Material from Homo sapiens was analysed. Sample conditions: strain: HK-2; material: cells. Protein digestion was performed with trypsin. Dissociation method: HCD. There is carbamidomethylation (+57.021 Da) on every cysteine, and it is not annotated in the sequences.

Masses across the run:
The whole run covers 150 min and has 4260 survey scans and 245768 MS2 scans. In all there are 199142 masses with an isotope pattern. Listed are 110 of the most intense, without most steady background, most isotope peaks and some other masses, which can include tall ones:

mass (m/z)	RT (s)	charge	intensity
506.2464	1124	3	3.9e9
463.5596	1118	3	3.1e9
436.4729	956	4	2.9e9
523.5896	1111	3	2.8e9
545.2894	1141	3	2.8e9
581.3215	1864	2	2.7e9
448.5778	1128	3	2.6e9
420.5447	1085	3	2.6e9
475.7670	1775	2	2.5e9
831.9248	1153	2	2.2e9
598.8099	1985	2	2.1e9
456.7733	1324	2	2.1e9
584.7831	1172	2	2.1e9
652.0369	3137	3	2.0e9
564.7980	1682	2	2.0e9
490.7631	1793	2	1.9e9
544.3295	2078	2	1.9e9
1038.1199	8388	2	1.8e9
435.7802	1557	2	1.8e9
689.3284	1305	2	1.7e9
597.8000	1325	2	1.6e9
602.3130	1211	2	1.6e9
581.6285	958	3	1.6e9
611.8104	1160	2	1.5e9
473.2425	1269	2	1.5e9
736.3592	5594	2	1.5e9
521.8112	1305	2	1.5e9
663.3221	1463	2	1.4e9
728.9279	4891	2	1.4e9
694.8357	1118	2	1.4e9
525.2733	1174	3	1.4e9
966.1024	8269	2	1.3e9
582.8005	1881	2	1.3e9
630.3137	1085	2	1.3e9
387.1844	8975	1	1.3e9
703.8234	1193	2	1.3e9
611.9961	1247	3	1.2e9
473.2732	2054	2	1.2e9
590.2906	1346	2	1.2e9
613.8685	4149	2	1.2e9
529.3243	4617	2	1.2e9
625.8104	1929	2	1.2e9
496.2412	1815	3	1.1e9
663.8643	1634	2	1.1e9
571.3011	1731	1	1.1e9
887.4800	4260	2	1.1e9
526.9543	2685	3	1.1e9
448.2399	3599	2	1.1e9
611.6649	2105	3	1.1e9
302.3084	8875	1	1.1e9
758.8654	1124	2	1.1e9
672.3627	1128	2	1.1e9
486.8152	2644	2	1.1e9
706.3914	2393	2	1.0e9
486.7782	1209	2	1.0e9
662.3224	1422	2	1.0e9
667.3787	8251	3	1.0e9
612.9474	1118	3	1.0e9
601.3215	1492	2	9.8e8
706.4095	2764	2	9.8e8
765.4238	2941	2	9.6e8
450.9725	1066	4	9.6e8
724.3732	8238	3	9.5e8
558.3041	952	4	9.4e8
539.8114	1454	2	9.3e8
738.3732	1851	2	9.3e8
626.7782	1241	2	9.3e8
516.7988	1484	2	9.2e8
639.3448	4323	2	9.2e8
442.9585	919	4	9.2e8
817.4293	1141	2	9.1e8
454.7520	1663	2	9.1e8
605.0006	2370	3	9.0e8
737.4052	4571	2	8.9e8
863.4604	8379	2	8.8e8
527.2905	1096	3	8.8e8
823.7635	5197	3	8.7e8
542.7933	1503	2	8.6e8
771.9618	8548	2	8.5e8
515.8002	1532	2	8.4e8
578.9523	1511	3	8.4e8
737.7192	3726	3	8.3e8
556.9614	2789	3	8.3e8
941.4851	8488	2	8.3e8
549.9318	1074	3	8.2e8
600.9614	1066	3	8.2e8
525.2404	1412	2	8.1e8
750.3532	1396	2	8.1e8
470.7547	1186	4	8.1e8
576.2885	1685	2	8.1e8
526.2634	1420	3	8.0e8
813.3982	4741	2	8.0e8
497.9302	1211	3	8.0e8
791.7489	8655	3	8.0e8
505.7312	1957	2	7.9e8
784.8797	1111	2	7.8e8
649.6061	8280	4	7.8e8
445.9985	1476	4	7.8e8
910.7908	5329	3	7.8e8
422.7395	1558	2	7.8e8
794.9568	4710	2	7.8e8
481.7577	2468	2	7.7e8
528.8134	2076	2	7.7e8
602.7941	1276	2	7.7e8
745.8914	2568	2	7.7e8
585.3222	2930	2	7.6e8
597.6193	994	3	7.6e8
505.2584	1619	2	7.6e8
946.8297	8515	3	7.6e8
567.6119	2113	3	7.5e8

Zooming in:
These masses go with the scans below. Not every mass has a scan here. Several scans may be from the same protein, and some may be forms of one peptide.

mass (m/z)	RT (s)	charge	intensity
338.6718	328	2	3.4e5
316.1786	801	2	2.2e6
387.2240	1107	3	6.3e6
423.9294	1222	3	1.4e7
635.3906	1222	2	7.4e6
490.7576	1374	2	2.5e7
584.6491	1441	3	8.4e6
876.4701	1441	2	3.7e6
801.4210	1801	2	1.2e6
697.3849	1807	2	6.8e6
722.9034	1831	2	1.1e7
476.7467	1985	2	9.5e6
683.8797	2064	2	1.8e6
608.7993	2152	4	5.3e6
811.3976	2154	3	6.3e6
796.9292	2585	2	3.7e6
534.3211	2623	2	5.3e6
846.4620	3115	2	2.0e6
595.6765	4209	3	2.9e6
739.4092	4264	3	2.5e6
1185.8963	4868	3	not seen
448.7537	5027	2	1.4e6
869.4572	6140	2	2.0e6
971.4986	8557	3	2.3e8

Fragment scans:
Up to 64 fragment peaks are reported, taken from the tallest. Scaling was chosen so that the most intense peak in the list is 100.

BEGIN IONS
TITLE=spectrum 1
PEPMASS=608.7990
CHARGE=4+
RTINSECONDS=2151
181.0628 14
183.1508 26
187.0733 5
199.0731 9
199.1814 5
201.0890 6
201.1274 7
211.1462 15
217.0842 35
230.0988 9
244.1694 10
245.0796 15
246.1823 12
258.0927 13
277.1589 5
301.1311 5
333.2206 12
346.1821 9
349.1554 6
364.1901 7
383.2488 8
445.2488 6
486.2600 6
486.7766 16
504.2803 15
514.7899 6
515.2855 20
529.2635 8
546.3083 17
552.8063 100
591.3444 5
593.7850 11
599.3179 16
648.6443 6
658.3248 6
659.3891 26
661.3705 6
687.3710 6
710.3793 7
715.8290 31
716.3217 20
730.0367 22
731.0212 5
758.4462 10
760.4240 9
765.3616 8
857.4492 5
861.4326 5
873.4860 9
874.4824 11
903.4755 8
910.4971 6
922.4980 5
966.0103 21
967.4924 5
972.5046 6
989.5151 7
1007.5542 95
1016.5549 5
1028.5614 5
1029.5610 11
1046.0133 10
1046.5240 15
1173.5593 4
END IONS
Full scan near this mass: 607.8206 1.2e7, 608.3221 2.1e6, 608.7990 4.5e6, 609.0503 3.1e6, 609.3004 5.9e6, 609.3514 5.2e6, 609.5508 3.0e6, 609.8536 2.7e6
Putative peptide: DEPCSSTSRPALEEDVIYHVK
Estimated confidence: high
Source protein: E3 ubiquitin-protein ligase UHRF1 (UHRF1, Q96T88)
Interpreted peaks: 246.1823 -> y2, 383.2488 -> y3, 546.3083 -> y4, 659.3891 -> y5, 758.4462 -> y6, 873.4860 -> y7, 922.4980 -> y16(2+), 966.0103 -> y17(2+), 1046.0133 -> y18(2+), 730.0367 -> y19(3+), 245.0796 -> b2, 715.8290 -> b13(2+), 217.0842 -> a2, 1046.5240 -> y18(2+) isotope

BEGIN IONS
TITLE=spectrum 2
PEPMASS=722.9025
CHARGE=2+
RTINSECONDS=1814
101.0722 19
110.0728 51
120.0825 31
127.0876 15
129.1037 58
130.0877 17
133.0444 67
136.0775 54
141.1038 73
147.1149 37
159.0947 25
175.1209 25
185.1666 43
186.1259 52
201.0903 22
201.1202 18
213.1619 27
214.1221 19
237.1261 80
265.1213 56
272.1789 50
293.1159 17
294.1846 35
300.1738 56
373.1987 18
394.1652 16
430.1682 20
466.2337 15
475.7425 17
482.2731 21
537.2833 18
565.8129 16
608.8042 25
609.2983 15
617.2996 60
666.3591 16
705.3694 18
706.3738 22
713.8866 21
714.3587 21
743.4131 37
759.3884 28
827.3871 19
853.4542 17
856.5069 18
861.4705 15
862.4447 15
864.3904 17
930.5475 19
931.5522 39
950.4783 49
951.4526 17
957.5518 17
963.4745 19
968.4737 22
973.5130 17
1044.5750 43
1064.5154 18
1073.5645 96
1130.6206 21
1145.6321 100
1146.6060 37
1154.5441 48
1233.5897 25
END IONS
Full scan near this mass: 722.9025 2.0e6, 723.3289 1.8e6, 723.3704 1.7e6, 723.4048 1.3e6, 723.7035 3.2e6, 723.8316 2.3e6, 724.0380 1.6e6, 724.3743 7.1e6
Putative peptide: IWTSTISSHLATK
Estimated confidence: very high
Source protein: Dihydropteridine reductase (QDPR, P09417)
Interpreted peaks: 147.1149 -> y1, 743.4131 -> y7, 856.5069 -> y8, 957.5518 -> y9, 1044.5750 -> y10, 1145.6321 -> y11, 666.3591 -> y12(2+), 300.1738 -> b2, 129.1037 -> y1-H2O, 130.0877 -> y1-NH3, 272.1789 -> a2, 713.8866 -> p-H2O(2+), 110.0728 -> immonium H, 159.0947 -> immonium W

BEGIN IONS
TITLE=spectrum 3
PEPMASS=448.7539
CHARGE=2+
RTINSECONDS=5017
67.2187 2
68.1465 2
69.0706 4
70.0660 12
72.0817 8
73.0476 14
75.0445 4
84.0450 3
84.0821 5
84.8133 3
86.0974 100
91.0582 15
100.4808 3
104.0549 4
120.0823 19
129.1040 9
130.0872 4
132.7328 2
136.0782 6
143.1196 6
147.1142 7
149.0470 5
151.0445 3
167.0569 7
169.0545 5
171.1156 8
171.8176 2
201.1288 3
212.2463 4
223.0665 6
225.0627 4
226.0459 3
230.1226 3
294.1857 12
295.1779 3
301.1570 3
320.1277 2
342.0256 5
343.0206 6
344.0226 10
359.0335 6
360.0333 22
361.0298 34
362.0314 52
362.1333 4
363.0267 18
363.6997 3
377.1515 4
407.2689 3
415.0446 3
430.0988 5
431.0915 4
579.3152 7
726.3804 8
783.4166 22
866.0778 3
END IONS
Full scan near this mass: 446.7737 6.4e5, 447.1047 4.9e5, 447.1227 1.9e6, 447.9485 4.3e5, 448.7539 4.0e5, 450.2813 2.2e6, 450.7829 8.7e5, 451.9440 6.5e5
Putative peptide: IGFGDIFK
Estimated confidence: very high
Source protein: CD2-associated protein (CD2AP, Q9Y5K6)
Interpreted peaks: 147.1142 -> y1, 294.1857 -> y2, 407.2689 -> y3, 579.3152 -> y5, 726.3804 -> y6, 363.6997 -> y6(2+), 783.4166 -> y7, 171.1156 -> b2, 129.1040 -> y1-H2O, 130.0872 -> y1-NH3, 143.1196 -> a2, 320.1277 -> internal-FGD, 377.1515 -> internal-GFGD, 84.0821 -> immonium K-NH3, 86.0974 -> immonium L/I, 120.0823 -> immonium F

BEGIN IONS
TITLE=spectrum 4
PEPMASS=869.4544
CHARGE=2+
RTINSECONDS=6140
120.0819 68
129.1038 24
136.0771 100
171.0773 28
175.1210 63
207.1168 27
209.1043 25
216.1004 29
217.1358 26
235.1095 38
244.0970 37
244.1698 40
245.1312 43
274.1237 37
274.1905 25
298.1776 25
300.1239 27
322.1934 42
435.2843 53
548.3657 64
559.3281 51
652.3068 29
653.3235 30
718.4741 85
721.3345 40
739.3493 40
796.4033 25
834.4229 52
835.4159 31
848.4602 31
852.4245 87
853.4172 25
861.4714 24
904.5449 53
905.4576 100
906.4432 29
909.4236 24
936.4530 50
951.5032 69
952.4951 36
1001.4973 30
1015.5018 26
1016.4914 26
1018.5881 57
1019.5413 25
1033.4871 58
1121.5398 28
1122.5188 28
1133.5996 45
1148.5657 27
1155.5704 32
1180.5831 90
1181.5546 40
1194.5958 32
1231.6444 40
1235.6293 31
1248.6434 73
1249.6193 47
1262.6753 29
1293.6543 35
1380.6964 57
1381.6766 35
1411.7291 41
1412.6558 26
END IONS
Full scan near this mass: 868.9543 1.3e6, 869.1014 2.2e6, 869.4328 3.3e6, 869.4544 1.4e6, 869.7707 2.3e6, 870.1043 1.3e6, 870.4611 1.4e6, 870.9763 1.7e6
Putative peptide: FPLSLFQGSSDGVEVR
Estimated confidence: high
Source protein: Translation initiation factor eIF2B subunit epsilon (EIF2B5, Q13144)
Interpreted peaks: 175.1210 -> y1, 274.1905 -> y2, 559.3281 -> y5, 905.4576 -> y9, 1033.4871 -> y10, 1180.5831 -> y11, 1293.6543 -> y12, 1380.6964 -> y13, 245.1312 -> b2, 1015.5018 -> y10-H2O, 1016.4914 -> y10-NH3, 217.1358 -> a2, 120.0819 -> immonium F

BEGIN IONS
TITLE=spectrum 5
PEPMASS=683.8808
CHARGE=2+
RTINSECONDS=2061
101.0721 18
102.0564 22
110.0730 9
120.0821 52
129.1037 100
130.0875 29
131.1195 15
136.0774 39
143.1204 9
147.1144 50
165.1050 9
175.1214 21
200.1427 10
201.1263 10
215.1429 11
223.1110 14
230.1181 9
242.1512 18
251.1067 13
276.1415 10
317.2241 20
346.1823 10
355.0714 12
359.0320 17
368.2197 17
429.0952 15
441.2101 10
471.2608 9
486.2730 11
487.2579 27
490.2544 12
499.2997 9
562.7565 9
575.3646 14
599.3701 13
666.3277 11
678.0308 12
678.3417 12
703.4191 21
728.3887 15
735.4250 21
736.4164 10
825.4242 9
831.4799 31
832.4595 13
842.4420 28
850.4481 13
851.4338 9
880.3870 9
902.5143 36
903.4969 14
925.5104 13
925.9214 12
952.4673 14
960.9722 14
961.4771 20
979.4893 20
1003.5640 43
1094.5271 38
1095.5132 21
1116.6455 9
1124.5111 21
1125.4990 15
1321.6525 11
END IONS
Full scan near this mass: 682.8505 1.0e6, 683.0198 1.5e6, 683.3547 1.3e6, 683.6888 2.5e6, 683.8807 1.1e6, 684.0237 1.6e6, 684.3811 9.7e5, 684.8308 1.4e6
Putative peptide: YSLTAQQSSLIR
Estimated confidence: very high
Source protein: E3 ubiquitin-protein ligase UHRF1 (UHRF1, Q96T88)
Interpreted peaks: 175.1214 -> y1, 575.3646 -> y5, 703.4191 -> y6, 831.4799 -> y7, 902.5143 -> y8, 1003.5640 -> y9, 1116.6455 -> y10, 251.1067 -> b2, 346.1823 -> b3-H2O, 223.1110 -> a2, 101.0721 -> immonium Q, 136.0774 -> immonium Y

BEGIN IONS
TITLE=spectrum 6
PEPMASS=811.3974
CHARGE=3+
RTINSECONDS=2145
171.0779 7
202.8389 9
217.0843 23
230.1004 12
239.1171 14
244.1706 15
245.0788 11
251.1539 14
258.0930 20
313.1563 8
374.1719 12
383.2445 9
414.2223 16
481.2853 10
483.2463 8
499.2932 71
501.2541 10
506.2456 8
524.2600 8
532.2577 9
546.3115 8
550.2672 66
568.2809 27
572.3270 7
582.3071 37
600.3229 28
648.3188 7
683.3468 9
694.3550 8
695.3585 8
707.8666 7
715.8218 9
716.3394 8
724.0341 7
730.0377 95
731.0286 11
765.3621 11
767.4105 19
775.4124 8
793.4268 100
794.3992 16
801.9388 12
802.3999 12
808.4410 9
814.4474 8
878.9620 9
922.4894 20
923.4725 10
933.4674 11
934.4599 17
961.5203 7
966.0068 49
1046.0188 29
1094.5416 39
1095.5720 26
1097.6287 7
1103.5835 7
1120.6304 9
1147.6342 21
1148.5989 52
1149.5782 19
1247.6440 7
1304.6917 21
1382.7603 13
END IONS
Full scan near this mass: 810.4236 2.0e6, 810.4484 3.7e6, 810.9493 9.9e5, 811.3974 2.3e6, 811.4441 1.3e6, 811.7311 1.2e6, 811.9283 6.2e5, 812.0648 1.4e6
Same neutral mass as scan 1, in a different charge state and at about the same time. Shared peaks include that scan's b2, b13(2+), y3, y4, y16(2+), y17(2+), y18(2+) and y19(3+).
Putative peptide: DEPCSSTSRPALEEDVIYHVK
Estimated confidence: high
Source protein: E3 ubiquitin-protein ligase UHRF1 (UHRF1, Q96T88)
Interpreted peaks: 383.2445 -> y3, 546.3115 -> y4, 878.9620 -> y15(2+), 922.4894 -> y16(2+), 966.0068 -> y17(2+), 1046.0188 -> y18(2+), 1094.5416 -> y19(2+), 730.0377 -> y19(3+), 245.0788 -> b2, 715.8218 -> b13(2+), 217.0843 -> a2

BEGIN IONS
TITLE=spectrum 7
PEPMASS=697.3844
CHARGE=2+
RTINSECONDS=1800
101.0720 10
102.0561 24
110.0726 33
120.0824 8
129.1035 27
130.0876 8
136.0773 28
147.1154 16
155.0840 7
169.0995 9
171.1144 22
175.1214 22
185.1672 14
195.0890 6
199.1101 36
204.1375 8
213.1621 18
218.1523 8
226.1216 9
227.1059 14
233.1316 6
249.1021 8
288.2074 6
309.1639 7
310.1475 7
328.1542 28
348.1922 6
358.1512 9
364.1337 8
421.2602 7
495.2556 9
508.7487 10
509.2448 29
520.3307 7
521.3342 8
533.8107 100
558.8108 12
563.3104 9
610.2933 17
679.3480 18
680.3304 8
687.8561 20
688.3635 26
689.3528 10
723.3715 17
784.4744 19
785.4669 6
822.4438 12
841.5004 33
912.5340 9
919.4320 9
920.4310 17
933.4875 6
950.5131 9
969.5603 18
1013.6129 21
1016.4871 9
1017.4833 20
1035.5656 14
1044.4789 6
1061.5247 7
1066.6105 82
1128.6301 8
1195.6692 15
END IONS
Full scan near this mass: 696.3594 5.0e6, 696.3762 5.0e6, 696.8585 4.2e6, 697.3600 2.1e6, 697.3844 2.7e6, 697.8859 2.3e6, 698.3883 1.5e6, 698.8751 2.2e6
Putative peptide: TPEPGAGPTQGLLR
Estimated confidence: very high
Source protein: Transcriptional repressor p66-alpha (GATAD2A, Q86YP4)
Interpreted peaks: 175.1214 -> y1, 288.2074 -> y2, 784.4744 -> y7, 841.5004 -> y8, 912.5340 -> y9, 969.5603 -> y10, 1066.6105 -> y11, 533.8107 -> y11(2+), 1195.6692 -> y12, 199.1101 -> b2, 328.1542 -> b3, 610.2933 -> b7, 310.1475 -> b3-H2O, 919.4320 -> b10-NH3, 171.1144 -> a2, 155.0840 -> internal-PG, 226.1216 -> internal-PGA, 227.1059 -> internal-PE, 509.2448 -> internal-PEPGAG, 101.0720 -> immonium Q, 102.0561 -> immonium E

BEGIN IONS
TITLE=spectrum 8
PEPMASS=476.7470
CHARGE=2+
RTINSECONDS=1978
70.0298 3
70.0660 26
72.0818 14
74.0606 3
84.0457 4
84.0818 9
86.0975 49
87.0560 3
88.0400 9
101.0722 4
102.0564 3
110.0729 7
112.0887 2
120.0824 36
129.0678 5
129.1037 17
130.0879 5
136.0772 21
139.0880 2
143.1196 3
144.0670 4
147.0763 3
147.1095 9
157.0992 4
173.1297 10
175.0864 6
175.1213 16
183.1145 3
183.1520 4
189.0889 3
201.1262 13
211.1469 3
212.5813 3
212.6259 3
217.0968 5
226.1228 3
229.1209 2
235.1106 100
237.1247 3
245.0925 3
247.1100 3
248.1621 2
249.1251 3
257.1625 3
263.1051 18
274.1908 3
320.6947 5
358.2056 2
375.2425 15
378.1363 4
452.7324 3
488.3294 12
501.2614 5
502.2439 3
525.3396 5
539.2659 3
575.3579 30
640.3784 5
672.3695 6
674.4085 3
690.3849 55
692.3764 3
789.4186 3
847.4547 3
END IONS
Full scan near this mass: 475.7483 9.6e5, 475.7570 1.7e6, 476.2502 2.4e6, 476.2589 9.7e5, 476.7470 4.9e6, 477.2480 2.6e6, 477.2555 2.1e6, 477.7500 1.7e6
Putative peptide: DFDSLTVR
Estimated confidence: high
Source protein: CD2-associated protein (CD2AP, Q9Y5K6)
Interpreted peaks: 175.1213 -> y1, 274.1908 -> y2, 375.2425 -> y3, 488.3294 -> y4, 575.3579 -> y5, 690.3849 -> y6, 263.1051 -> b2, 378.1363 -> b3, 257.1625 -> y2-NH3, 672.3695 -> y6-H2O, 245.0925 -> b2-H2O, 88.0400 -> a1, 235.1106 -> a2, 173.1297 -> internal-SL-CO, 183.1145 -> internal-SL-H2O, 201.1262 -> internal-SL, 72.0818 -> immonium V, 74.0606 -> immonium T, 86.0975 -> immonium L/I, 112.0887 -> immonium R-NH3, 120.0824 -> immonium F

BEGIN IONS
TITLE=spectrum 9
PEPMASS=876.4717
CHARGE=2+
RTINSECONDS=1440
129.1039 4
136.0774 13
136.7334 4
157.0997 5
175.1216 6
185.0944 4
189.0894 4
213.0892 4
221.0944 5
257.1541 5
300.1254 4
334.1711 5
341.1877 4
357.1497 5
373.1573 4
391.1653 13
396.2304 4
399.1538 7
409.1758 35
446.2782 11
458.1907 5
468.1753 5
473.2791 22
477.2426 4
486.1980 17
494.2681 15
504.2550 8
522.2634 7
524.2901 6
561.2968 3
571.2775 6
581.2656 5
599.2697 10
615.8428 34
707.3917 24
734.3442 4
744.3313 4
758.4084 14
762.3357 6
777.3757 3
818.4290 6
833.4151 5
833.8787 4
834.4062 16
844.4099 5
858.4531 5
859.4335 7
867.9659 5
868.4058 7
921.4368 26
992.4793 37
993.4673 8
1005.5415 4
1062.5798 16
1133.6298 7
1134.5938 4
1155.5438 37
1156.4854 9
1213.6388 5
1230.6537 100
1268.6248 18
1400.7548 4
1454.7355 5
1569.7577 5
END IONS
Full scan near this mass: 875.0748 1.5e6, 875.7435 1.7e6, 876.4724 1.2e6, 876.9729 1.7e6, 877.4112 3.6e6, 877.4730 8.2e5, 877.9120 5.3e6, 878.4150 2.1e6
Putative peptide: STYGLPAGGIQPHPQTK
Estimated confidence: very high
Source protein: CD2-associated protein (CD2AP, Q9Y5K6)
Interpreted peaks: 473.2791 -> y4, 707.3917 -> y6, 1005.5415 -> y9, 1062.5798 -> y10, 1133.6298 -> y11, 1230.6537 -> y12, 615.8428 -> y12(2+), 1400.7548 -> y14, 189.0894 -> b2, 409.1758 -> b4, 522.2634 -> b5, 129.1039 -> y1-H2O, 818.4290 -> y7-NH3, 494.2681 -> y9-H2O(2+), 1213.6388 -> y12-NH3, 391.1653 -> b4-H2O, 504.2550 -> b5-H2O, 867.9659 -> p-NH3(2+), 221.0944 -> internal-YG, 396.2304 -> internal-GIQP, 524.2901 -> internal-PAGGIQ, 136.0774 -> immonium Y

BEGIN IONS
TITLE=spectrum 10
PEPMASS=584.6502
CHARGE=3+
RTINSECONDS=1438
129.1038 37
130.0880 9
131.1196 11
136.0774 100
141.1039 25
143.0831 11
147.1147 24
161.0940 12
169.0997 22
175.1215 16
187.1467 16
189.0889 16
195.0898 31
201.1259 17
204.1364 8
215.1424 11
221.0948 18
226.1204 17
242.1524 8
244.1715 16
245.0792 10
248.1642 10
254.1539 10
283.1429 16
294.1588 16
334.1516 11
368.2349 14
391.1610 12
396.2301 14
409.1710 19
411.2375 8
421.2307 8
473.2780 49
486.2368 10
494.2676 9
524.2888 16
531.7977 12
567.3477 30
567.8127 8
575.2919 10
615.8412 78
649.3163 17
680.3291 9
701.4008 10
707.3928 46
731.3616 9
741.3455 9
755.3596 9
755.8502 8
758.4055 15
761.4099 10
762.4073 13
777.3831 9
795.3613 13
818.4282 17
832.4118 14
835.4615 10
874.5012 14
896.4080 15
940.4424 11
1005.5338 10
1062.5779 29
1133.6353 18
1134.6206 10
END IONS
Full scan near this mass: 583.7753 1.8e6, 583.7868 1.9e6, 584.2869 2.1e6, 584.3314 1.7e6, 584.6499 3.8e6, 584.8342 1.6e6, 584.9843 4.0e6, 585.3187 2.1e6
Same neutral mass as scan 9, in a different charge state and at about the same time. Recurring here: that scan's b2, b4, y4, y6, y10, y11 and y12(2+).
Putative peptide: STYGLPAGGIQPHPQTK
Estimated confidence: very high
Source protein: CD2-associated protein (CD2AP, Q9Y5K6)
Interpreted peaks: 147.1147 -> y1, 248.1642 -> y2, 473.2780 -> y4, 707.3928 -> y6, 835.4615 -> y7, 1062.5779 -> y10, 531.7977 -> y10(2+), 1133.6353 -> y11, 615.8412 -> y12(2+), 189.0889 -> b2, 409.1710 -> b4, 129.1038 -> y1-H2O, 130.0880 -> y1-NH3, 818.4282 -> y7-NH3, 391.1610 -> b4-H2O, 161.0940 -> a2, 141.1039 -> internal-PA-CO, 169.0997 -> internal-PA, 221.0948 -> internal-YG, 226.1204 -> internal-QP, 242.1524 -> internal-IQ, 283.1429 -> internal-PAGG, 396.2301 -> internal-GIQP, 524.2888 -> internal-PAGGIQ, 136.0774 -> immonium Y

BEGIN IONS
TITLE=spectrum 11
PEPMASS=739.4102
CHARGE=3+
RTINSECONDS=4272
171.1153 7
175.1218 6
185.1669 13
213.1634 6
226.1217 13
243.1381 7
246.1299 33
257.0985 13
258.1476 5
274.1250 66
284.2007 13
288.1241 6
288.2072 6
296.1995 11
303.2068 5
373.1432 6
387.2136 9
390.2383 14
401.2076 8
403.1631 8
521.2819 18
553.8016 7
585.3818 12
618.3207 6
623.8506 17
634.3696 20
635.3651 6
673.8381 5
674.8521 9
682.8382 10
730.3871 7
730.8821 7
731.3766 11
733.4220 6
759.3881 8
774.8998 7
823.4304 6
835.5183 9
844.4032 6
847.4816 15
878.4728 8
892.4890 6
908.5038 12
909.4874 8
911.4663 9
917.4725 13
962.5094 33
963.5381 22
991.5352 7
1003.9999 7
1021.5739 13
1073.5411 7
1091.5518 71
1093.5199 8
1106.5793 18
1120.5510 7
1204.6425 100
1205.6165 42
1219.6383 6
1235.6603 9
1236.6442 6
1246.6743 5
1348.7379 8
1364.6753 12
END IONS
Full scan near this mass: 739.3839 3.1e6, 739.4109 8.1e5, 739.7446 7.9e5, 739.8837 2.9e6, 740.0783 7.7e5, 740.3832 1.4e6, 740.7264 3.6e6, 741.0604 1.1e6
Putative peptide: GLLVNEEILGNQIHMHVTAK
Estimated confidence: high
Source protein: Translation initiation factor eIF2B subunit epsilon (EIF2B5, Q13144)
Interpreted peaks: 823.4304 -> y7, 1235.6603 -> y11, 618.3207 -> y11(2+), 1348.7379 -> y12, 674.8521 -> y12(2+), 917.4725 -> y16(2+), 171.1153 -> b2, 284.2007 -> b3, 963.5381 -> b9-H2O, 1021.5739 -> b10-NH3, 991.5352 -> b18-NH3(2+)
Further peaks fit a co-eluting peptide: ICLEDNVLMSGVK [z=2] - 274.1250 -> b2, 303.2068 -> y3, 390.2383 -> y4, 521.2819 -> y5, 847.4816 -> y8, 962.5094 -> y9, 1091.5518 -> y10

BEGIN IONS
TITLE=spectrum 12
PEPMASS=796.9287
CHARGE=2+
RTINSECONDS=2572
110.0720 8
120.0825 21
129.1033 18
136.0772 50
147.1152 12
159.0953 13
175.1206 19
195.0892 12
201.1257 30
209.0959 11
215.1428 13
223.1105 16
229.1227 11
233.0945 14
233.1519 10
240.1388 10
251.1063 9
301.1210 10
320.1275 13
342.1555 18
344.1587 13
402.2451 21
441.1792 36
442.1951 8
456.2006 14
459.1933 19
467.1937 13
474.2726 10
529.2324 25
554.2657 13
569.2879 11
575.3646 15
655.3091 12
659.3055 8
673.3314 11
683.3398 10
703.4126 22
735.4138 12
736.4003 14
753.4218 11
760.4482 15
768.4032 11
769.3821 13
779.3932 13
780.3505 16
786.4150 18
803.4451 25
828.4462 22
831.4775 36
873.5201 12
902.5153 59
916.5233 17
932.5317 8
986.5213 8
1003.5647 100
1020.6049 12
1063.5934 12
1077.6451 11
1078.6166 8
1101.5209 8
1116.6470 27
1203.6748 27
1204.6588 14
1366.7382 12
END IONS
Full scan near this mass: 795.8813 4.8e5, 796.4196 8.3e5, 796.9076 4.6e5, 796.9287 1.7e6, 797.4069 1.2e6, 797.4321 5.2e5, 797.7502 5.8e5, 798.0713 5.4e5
Relative to scan 5, this peptide measures about 226.10 Da heavier. Recurring here: that scan's y1, y5, y6, y7, y8, y9 and y10.
Putative peptide: EPYSLTAQQSSLIR
Estimated confidence: very high
Source protein: E3 ubiquitin-protein ligase UHRF1 (UHRF1, Q96T88)
Interpreted peaks: 175.1206 -> y1, 575.3646 -> y5, 703.4126 -> y6, 831.4775 -> y7, 902.5153 -> y8, 1003.5647 -> y9, 1116.6470 -> y10, 1203.6748 -> y11, 1366.7382 -> y12, 209.0959 -> b2-H2O, 459.1933 -> b4-H2O, 673.3314 -> b6-H2O, 344.1587 -> internal-QQS, 136.0772 -> immonium Y

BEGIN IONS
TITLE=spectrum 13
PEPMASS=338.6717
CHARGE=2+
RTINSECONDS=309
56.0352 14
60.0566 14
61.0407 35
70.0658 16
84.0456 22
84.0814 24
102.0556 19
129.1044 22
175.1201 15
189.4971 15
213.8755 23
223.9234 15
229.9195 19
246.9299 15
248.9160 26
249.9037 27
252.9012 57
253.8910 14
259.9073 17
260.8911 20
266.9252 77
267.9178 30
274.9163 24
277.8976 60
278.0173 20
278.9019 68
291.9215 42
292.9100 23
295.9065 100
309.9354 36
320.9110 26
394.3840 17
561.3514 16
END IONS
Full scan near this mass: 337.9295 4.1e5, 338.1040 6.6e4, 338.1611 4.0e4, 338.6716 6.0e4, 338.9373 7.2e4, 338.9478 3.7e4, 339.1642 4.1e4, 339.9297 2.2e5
Putative peptide: KAASDAN
Estimated confidence: low
Source protein: Olfactory receptor 10Q1 (OR10Q1, Q8NGQ4), if the peptide is right
Interpreted peaks: 84.0814 -> immonium K-NH3

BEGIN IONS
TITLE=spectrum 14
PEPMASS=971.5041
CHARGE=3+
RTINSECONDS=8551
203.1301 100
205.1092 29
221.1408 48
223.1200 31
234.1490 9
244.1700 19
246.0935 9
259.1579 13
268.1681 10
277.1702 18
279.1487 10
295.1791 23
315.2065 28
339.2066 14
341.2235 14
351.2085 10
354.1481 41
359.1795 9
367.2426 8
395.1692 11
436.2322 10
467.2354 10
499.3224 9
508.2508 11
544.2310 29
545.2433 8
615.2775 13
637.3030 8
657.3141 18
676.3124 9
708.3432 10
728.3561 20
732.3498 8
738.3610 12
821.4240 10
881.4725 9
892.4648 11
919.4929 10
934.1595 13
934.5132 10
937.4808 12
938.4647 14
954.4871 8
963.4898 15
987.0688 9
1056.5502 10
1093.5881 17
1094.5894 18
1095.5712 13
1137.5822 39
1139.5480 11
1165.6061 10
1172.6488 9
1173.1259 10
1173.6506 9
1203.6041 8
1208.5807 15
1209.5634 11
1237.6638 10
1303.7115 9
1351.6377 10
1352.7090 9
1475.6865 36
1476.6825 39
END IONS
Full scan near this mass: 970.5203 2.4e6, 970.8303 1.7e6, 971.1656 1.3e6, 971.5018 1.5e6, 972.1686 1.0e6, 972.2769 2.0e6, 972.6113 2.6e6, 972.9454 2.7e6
Putative peptide: AADHLEALAAIEDFFLEHEALGISMAK
Estimated confidence: high
Source protein: Translation initiation factor eIF2B subunit epsilon (EIF2B5, Q13144)
Interpreted peaks: 919.4929 -> y9, 1056.5502 -> y10, 395.1692 -> b4, 508.2508 -> b5, 637.3030 -> b6, 708.3432 -> b7, 821.4240 -> b8, 892.4648 -> b9, 963.4898 -> b10, 351.2085 -> y7-H2O(2+)

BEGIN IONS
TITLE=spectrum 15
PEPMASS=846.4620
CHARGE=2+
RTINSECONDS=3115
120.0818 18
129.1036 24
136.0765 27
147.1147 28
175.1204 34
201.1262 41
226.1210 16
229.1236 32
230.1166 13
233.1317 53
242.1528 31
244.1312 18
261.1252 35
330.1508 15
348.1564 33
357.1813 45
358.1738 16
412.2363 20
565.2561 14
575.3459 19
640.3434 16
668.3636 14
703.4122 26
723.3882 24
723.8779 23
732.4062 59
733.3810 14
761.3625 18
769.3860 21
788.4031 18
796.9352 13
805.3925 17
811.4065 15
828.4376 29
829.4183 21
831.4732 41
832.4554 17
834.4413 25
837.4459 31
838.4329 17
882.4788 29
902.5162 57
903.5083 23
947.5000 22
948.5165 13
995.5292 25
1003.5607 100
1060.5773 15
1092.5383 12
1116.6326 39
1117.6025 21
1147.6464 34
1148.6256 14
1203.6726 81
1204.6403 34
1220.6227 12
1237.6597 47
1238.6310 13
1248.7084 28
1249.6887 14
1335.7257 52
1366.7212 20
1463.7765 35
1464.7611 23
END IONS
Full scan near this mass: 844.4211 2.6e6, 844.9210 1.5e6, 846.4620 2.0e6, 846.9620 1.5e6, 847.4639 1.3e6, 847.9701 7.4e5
Compared with scan 12, the neutral mass is about 99.07 Da heavier. Shared peaks include scan 12's y1, y6, y7, y8, y9, y10, y11 and y12.
Putative peptide: VEPYSLTAQQSSLIR
Estimated confidence: very high
Source protein: E3 ubiquitin-protein ligase UHRF1 (UHRF1, Q96T88)
Interpreted peaks: 175.1204 -> y1, 575.3459 -> y5, 703.4122 -> y6, 831.4732 -> y7, 902.5162 -> y8, 1003.5607 -> y9, 1116.6326 -> y10, 1203.6726 -> y11, 1366.7212 -> y12, 1463.7765 -> y13, 732.4062 -> y13(2+), 723.3882 -> y13-H2O(2+), 723.8779 -> y13-NH3(2+), 788.4031 -> y14-NH3(2+), 201.1262 -> a2, 837.4459 -> p-H2O(2+), 348.1564 -> internal-PYS, 136.0765 -> immonium Y

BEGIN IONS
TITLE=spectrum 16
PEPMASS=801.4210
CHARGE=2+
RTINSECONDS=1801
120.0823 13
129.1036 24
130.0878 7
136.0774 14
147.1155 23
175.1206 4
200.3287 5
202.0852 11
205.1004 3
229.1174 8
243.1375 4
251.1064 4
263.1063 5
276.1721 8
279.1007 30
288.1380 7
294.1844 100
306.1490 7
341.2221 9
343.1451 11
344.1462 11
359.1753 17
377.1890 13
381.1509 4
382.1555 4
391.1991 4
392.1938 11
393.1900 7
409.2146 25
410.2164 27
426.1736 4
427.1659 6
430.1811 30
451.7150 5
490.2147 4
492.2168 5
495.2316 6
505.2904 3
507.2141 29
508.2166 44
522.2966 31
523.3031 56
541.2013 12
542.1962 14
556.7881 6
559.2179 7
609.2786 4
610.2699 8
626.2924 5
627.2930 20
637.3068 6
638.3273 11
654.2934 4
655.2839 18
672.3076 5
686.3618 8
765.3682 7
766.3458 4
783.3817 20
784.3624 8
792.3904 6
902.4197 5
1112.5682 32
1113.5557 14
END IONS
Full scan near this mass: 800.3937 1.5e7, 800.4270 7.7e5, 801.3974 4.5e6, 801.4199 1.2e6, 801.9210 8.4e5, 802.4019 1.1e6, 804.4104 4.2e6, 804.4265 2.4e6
Putative peptide: GFTAIPLHGQMSQSK
Estimated confidence: very high
Source protein: Probable ATP-dependent RNA helicase DDX47 (DDX47, Q9H0S4)
Interpreted peaks: 147.1155 -> y1, 765.3682 -> y7, 902.4197 -> y8, 451.7150 -> y8(2+), 1112.5682 -> y10, 556.7881 -> y10(2+), 205.1004 -> b2, 306.1490 -> b3, 377.1890 -> b4, 129.1036 -> y1-H2O, 130.0878 -> y1-NH3, 288.1380 -> b3-H2O, 359.1753 -> b4-H2O, 120.0823 -> immonium F

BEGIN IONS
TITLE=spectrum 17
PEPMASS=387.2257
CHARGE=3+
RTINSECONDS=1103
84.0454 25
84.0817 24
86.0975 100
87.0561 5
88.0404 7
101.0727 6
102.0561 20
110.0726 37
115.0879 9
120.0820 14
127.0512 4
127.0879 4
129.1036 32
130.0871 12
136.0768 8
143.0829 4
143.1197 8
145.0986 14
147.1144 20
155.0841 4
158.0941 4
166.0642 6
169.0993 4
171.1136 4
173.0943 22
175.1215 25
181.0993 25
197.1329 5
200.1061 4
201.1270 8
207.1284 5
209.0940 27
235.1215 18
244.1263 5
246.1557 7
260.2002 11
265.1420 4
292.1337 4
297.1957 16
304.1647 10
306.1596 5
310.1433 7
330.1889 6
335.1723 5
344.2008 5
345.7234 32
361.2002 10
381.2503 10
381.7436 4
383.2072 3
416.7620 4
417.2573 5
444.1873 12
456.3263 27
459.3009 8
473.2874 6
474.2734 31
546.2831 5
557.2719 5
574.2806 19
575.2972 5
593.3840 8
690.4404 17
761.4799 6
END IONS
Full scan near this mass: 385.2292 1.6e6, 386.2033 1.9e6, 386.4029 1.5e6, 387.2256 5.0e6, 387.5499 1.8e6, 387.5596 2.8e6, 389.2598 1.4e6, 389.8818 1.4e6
Putative peptide: EPTAAPHPVLK
Estimated confidence: very high
Source protein: Transcriptional repressor p66-alpha (GATAD2A, Q86YP4)
Interpreted peaks: 147.1144 -> y1, 260.2002 -> y2, 456.3263 -> y4, 593.3840 -> y5, 297.1957 -> y5(2+), 690.4404 -> y6, 345.7234 -> y6(2+), 761.4799 -> y7, 416.7620 -> y8(2+), 129.1036 -> y1-H2O, 130.0871 -> y1-NH3, 209.0940 -> b2-H2O, 310.1433 -> b3-H2O, 102.0561 -> a1, 115.0879 -> internal-AA-CO, 143.0829 -> internal-AA, 145.0986 -> internal-TA-CO, 155.0841 -> internal-TA-H2O, 169.0993 -> internal-AP, 173.0943 -> internal-TA, 197.1329 -> internal-PV, 207.1284 -> internal-PH-CO, 235.1215 -> internal-PH, 306.1596 -> internal-APH, 84.0454 -> immonium E-H2O, 84.0817 -> immonium K-NH3, 86.0975 -> immonium L/I, 110.0726 -> immonium H

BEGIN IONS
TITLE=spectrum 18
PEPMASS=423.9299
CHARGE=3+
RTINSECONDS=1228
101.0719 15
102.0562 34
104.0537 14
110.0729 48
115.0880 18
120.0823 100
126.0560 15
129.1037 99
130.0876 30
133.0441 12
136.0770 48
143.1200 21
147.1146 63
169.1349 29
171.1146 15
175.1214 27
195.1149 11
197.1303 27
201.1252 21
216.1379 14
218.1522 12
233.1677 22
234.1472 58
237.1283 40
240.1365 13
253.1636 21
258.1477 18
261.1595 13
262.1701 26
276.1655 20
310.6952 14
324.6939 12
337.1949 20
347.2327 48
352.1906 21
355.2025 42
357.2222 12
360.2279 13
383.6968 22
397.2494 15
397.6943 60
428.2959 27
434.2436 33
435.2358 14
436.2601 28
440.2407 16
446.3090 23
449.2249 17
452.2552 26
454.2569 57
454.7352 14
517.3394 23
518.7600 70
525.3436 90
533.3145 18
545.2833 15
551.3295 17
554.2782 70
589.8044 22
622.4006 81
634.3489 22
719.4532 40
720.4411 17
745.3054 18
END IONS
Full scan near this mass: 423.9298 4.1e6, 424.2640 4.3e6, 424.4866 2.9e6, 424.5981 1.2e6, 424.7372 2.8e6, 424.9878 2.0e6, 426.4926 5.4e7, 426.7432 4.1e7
Putative peptide: EKPVPPPPPIAK
Estimated confidence: very high
Source protein: CD2-associated protein (CD2AP, Q9Y5K6)
Interpreted peaks: 147.1146 -> y1, 218.1522 -> y2, 428.2959 -> y4, 525.3436 -> y5, 622.4006 -> y6, 719.4532 -> y7, 360.2279 -> y7(2+), 258.1477 -> b2, 355.2025 -> b3, 551.3295 -> b5, 276.1655 -> b5(2+), 324.6939 -> b6(2+), 129.1037 -> y1-H2O, 130.0876 -> y1-NH3, 201.1252 -> y2-NH3, 240.1365 -> b2-H2O, 337.1949 -> b3-H2O, 436.2601 -> b4-H2O, 533.3145 -> b5-H2O, 102.0562 -> a1

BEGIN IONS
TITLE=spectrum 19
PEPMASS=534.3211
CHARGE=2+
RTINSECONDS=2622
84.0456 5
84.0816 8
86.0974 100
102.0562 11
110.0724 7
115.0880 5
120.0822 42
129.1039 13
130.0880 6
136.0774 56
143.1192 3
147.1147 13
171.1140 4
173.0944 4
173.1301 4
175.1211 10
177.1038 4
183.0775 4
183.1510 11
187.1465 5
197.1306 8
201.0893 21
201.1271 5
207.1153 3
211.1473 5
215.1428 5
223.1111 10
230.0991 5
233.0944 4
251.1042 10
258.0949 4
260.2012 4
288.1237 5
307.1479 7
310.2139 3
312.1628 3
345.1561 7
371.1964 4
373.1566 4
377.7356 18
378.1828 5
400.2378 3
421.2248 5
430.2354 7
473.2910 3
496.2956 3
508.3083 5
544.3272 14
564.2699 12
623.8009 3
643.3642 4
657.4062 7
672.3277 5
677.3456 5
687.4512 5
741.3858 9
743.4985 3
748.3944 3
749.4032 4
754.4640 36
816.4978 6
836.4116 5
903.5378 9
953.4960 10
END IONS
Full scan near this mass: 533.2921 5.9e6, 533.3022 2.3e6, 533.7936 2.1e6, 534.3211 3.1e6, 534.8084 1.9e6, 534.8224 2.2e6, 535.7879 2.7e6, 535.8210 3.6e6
Putative peptide: EAIPLALQGR
Estimated confidence: very high
Source protein: Probable ATP-dependent RNA helicase DDX47 (DDX47, Q9H0S4)
Interpreted peaks: 175.1211 -> y1, 473.2910 -> y4, 544.3272 -> y5, 657.4062 -> y6, 754.4640 -> y7, 377.7356 -> y7(2+), 201.0893 -> b2, 183.0775 -> b2-H2O, 102.0562 -> a1, 173.0944 -> a2, 84.0456 -> immonium E-H2O, 86.0974 -> immonium L/I

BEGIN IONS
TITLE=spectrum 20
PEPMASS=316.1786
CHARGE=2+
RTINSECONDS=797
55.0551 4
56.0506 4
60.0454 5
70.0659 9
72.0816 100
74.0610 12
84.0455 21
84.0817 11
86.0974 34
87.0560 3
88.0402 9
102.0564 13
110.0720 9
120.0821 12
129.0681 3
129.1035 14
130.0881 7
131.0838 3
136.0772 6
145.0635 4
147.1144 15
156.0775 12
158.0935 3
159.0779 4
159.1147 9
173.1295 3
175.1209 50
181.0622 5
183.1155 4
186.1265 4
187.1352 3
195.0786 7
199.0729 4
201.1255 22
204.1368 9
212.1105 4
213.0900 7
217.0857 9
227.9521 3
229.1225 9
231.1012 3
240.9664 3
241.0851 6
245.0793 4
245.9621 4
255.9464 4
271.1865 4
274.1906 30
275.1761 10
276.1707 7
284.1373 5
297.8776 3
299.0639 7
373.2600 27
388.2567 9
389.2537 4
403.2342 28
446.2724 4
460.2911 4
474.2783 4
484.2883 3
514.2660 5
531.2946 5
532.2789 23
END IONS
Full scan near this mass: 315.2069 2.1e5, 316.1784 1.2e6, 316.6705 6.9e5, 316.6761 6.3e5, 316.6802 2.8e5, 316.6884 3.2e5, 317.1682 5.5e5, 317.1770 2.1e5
Putative peptide: not identified

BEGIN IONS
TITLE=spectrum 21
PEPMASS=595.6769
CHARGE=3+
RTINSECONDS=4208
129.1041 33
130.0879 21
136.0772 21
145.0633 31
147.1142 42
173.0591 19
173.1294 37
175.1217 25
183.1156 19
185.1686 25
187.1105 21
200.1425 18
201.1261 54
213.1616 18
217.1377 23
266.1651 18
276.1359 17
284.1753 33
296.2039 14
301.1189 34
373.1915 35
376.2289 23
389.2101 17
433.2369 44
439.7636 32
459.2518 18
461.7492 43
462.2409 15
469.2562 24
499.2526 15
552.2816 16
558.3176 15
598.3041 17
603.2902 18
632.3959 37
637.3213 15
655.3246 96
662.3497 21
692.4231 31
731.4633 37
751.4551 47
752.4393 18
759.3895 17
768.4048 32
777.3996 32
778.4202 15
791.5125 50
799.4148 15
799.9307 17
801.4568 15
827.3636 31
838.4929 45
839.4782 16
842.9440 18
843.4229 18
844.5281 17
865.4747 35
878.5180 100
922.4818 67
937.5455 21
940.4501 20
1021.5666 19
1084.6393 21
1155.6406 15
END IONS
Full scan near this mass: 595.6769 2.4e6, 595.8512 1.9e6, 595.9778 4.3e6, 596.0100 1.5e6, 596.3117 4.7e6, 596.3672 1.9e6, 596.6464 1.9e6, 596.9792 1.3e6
Putative peptide: LSTGGTLAFVSPSLAVHK
Estimated confidence: high
Source protein: Transcriptional repressor p66-alpha (GATAD2A, Q86YP4)
Interpreted peaks: 147.1142 -> y1, 284.1753 -> y2, 751.4551 -> y7, 376.2289 -> y7(2+), 838.4929 -> y8, 937.5455 -> y9, 1084.6393 -> y10, 1155.6406 -> y11, 201.1261 -> b2, 129.1041 -> y1-H2O, 130.0879 -> y1-NH3, 266.1651 -> y2-H2O, 183.1156 -> b2-H2O, 499.2526 -> b6-H2O, 173.1294 -> a2

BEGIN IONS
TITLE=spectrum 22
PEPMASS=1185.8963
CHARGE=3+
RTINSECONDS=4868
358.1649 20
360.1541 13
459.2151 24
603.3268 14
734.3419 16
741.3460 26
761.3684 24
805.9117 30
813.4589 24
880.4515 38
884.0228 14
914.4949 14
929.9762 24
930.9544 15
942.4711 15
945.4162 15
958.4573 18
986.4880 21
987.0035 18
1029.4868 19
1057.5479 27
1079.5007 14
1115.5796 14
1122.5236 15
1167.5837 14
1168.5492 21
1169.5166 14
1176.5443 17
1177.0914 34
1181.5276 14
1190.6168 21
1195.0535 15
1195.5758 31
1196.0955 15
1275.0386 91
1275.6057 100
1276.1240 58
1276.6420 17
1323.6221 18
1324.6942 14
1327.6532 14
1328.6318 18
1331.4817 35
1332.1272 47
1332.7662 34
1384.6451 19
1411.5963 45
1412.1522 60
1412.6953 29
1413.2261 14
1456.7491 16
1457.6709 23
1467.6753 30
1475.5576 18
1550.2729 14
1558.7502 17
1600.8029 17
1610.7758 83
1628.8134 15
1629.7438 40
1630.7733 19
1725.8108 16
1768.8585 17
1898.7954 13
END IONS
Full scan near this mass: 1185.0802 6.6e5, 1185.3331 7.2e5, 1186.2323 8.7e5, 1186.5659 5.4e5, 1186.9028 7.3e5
Putative peptide: VEETFQCICCQELVFRPITTVCQHNVCK
Estimated confidence: low
Source protein: E3 ubiquitin-protein ligase UHRF1 (UHRF1, Q96T88), if the peptide is right
Interpreted peaks: 945.4162 -> y7, 880.4515 -> y14(2+), 929.9762 -> y15(2+), 358.1649 -> b3, 459.2151 -> b4, 734.3419 -> b6

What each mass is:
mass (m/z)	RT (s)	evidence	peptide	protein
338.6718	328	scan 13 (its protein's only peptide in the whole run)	KAASDAN (uncertain)	OR10Q1, if the peptide is right (rests on one peptide)
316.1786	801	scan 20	unknown	-
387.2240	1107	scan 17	EPTAAPHPVLK	GATAD2A
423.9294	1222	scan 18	EKPVPPPPPIAK	CD2AP
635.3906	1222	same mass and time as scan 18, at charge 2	EKPVPPPPPIAK	CD2AP
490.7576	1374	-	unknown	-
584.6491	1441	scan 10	STYGLPAGGIQPHPQTK	CD2AP
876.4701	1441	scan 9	STYGLPAGGIQPHPQTK	CD2AP
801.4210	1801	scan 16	GFTAIPLHGQMSQSK	DDX47
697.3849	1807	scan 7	TPEPGAGPTQGLLR	GATAD2A
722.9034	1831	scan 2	IWTSTISSHLATK	QDPR
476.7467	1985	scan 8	DFDSLTVR	CD2AP
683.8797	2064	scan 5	YSLTAQQSSLIR	UHRF1
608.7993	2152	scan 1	DEPCSSTSRPALEEDVIYHVK	UHRF1
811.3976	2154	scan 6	DEPCSSTSRPALEEDVIYHVK	UHRF1
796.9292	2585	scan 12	EPYSLTAQQSSLIR	UHRF1
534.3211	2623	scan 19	EAIPLALQGR	DDX47
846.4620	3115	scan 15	VEPYSLTAQQSSLIR	UHRF1
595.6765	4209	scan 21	LSTGGTLAFVSPSLAVHK	GATAD2A
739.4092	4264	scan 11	GLLVNEEILGNQIHMHVTAK	EIF2B5
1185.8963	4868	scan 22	VEETFQCICCQELVFRPITTVCQHNVCK (uncertain)	UHRF1, if the peptide is right
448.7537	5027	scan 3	IGFGDIFK	CD2AP
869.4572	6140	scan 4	FPLSLFQGSSDGVEVR	EIF2B5
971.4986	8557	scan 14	AADHLEALAAIEDFFLEHEALGISMAK	EIF2B5

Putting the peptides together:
- Scans 1, 5, 6, 12 and 15: 4 peptides of E3 ubiquitin-protein ligase UHRF1 (UHRF1, Q96T88). These scans cover residues 167-187 and 671-685 of its 793 residues. Scan 22 may belong here too.
- Scans 3, 8, 9, 10 and 18: 4 peptides of CD2-associated protein (CD2AP, Q9Y5K6). These scans cover residues 86-102, 214-221, 414-425 and 460-467 of its 639 residues.
- Scans 4, 11 and 14: 3 peptides of Translation initiation factor eIF2B subunit epsilon (EIF2B5, Q13144). These scans cover residues 226-241, 275-294 and 639-665 of its 721 residues.
- Scans 7, 17 and 21: 3 peptides of Transcriptional repressor p66-alpha (GATAD2A, Q86YP4). These scans cover residues 49-62, 489-499 and 588-605 of its 633 residues.
- Scans 16 and 19: 2 peptides of Probable ATP-dependent RNA helicase DDX47 (DDX47, Q9H0S4). These scans cover residues 53-62 and 287-301 of its 455 residues.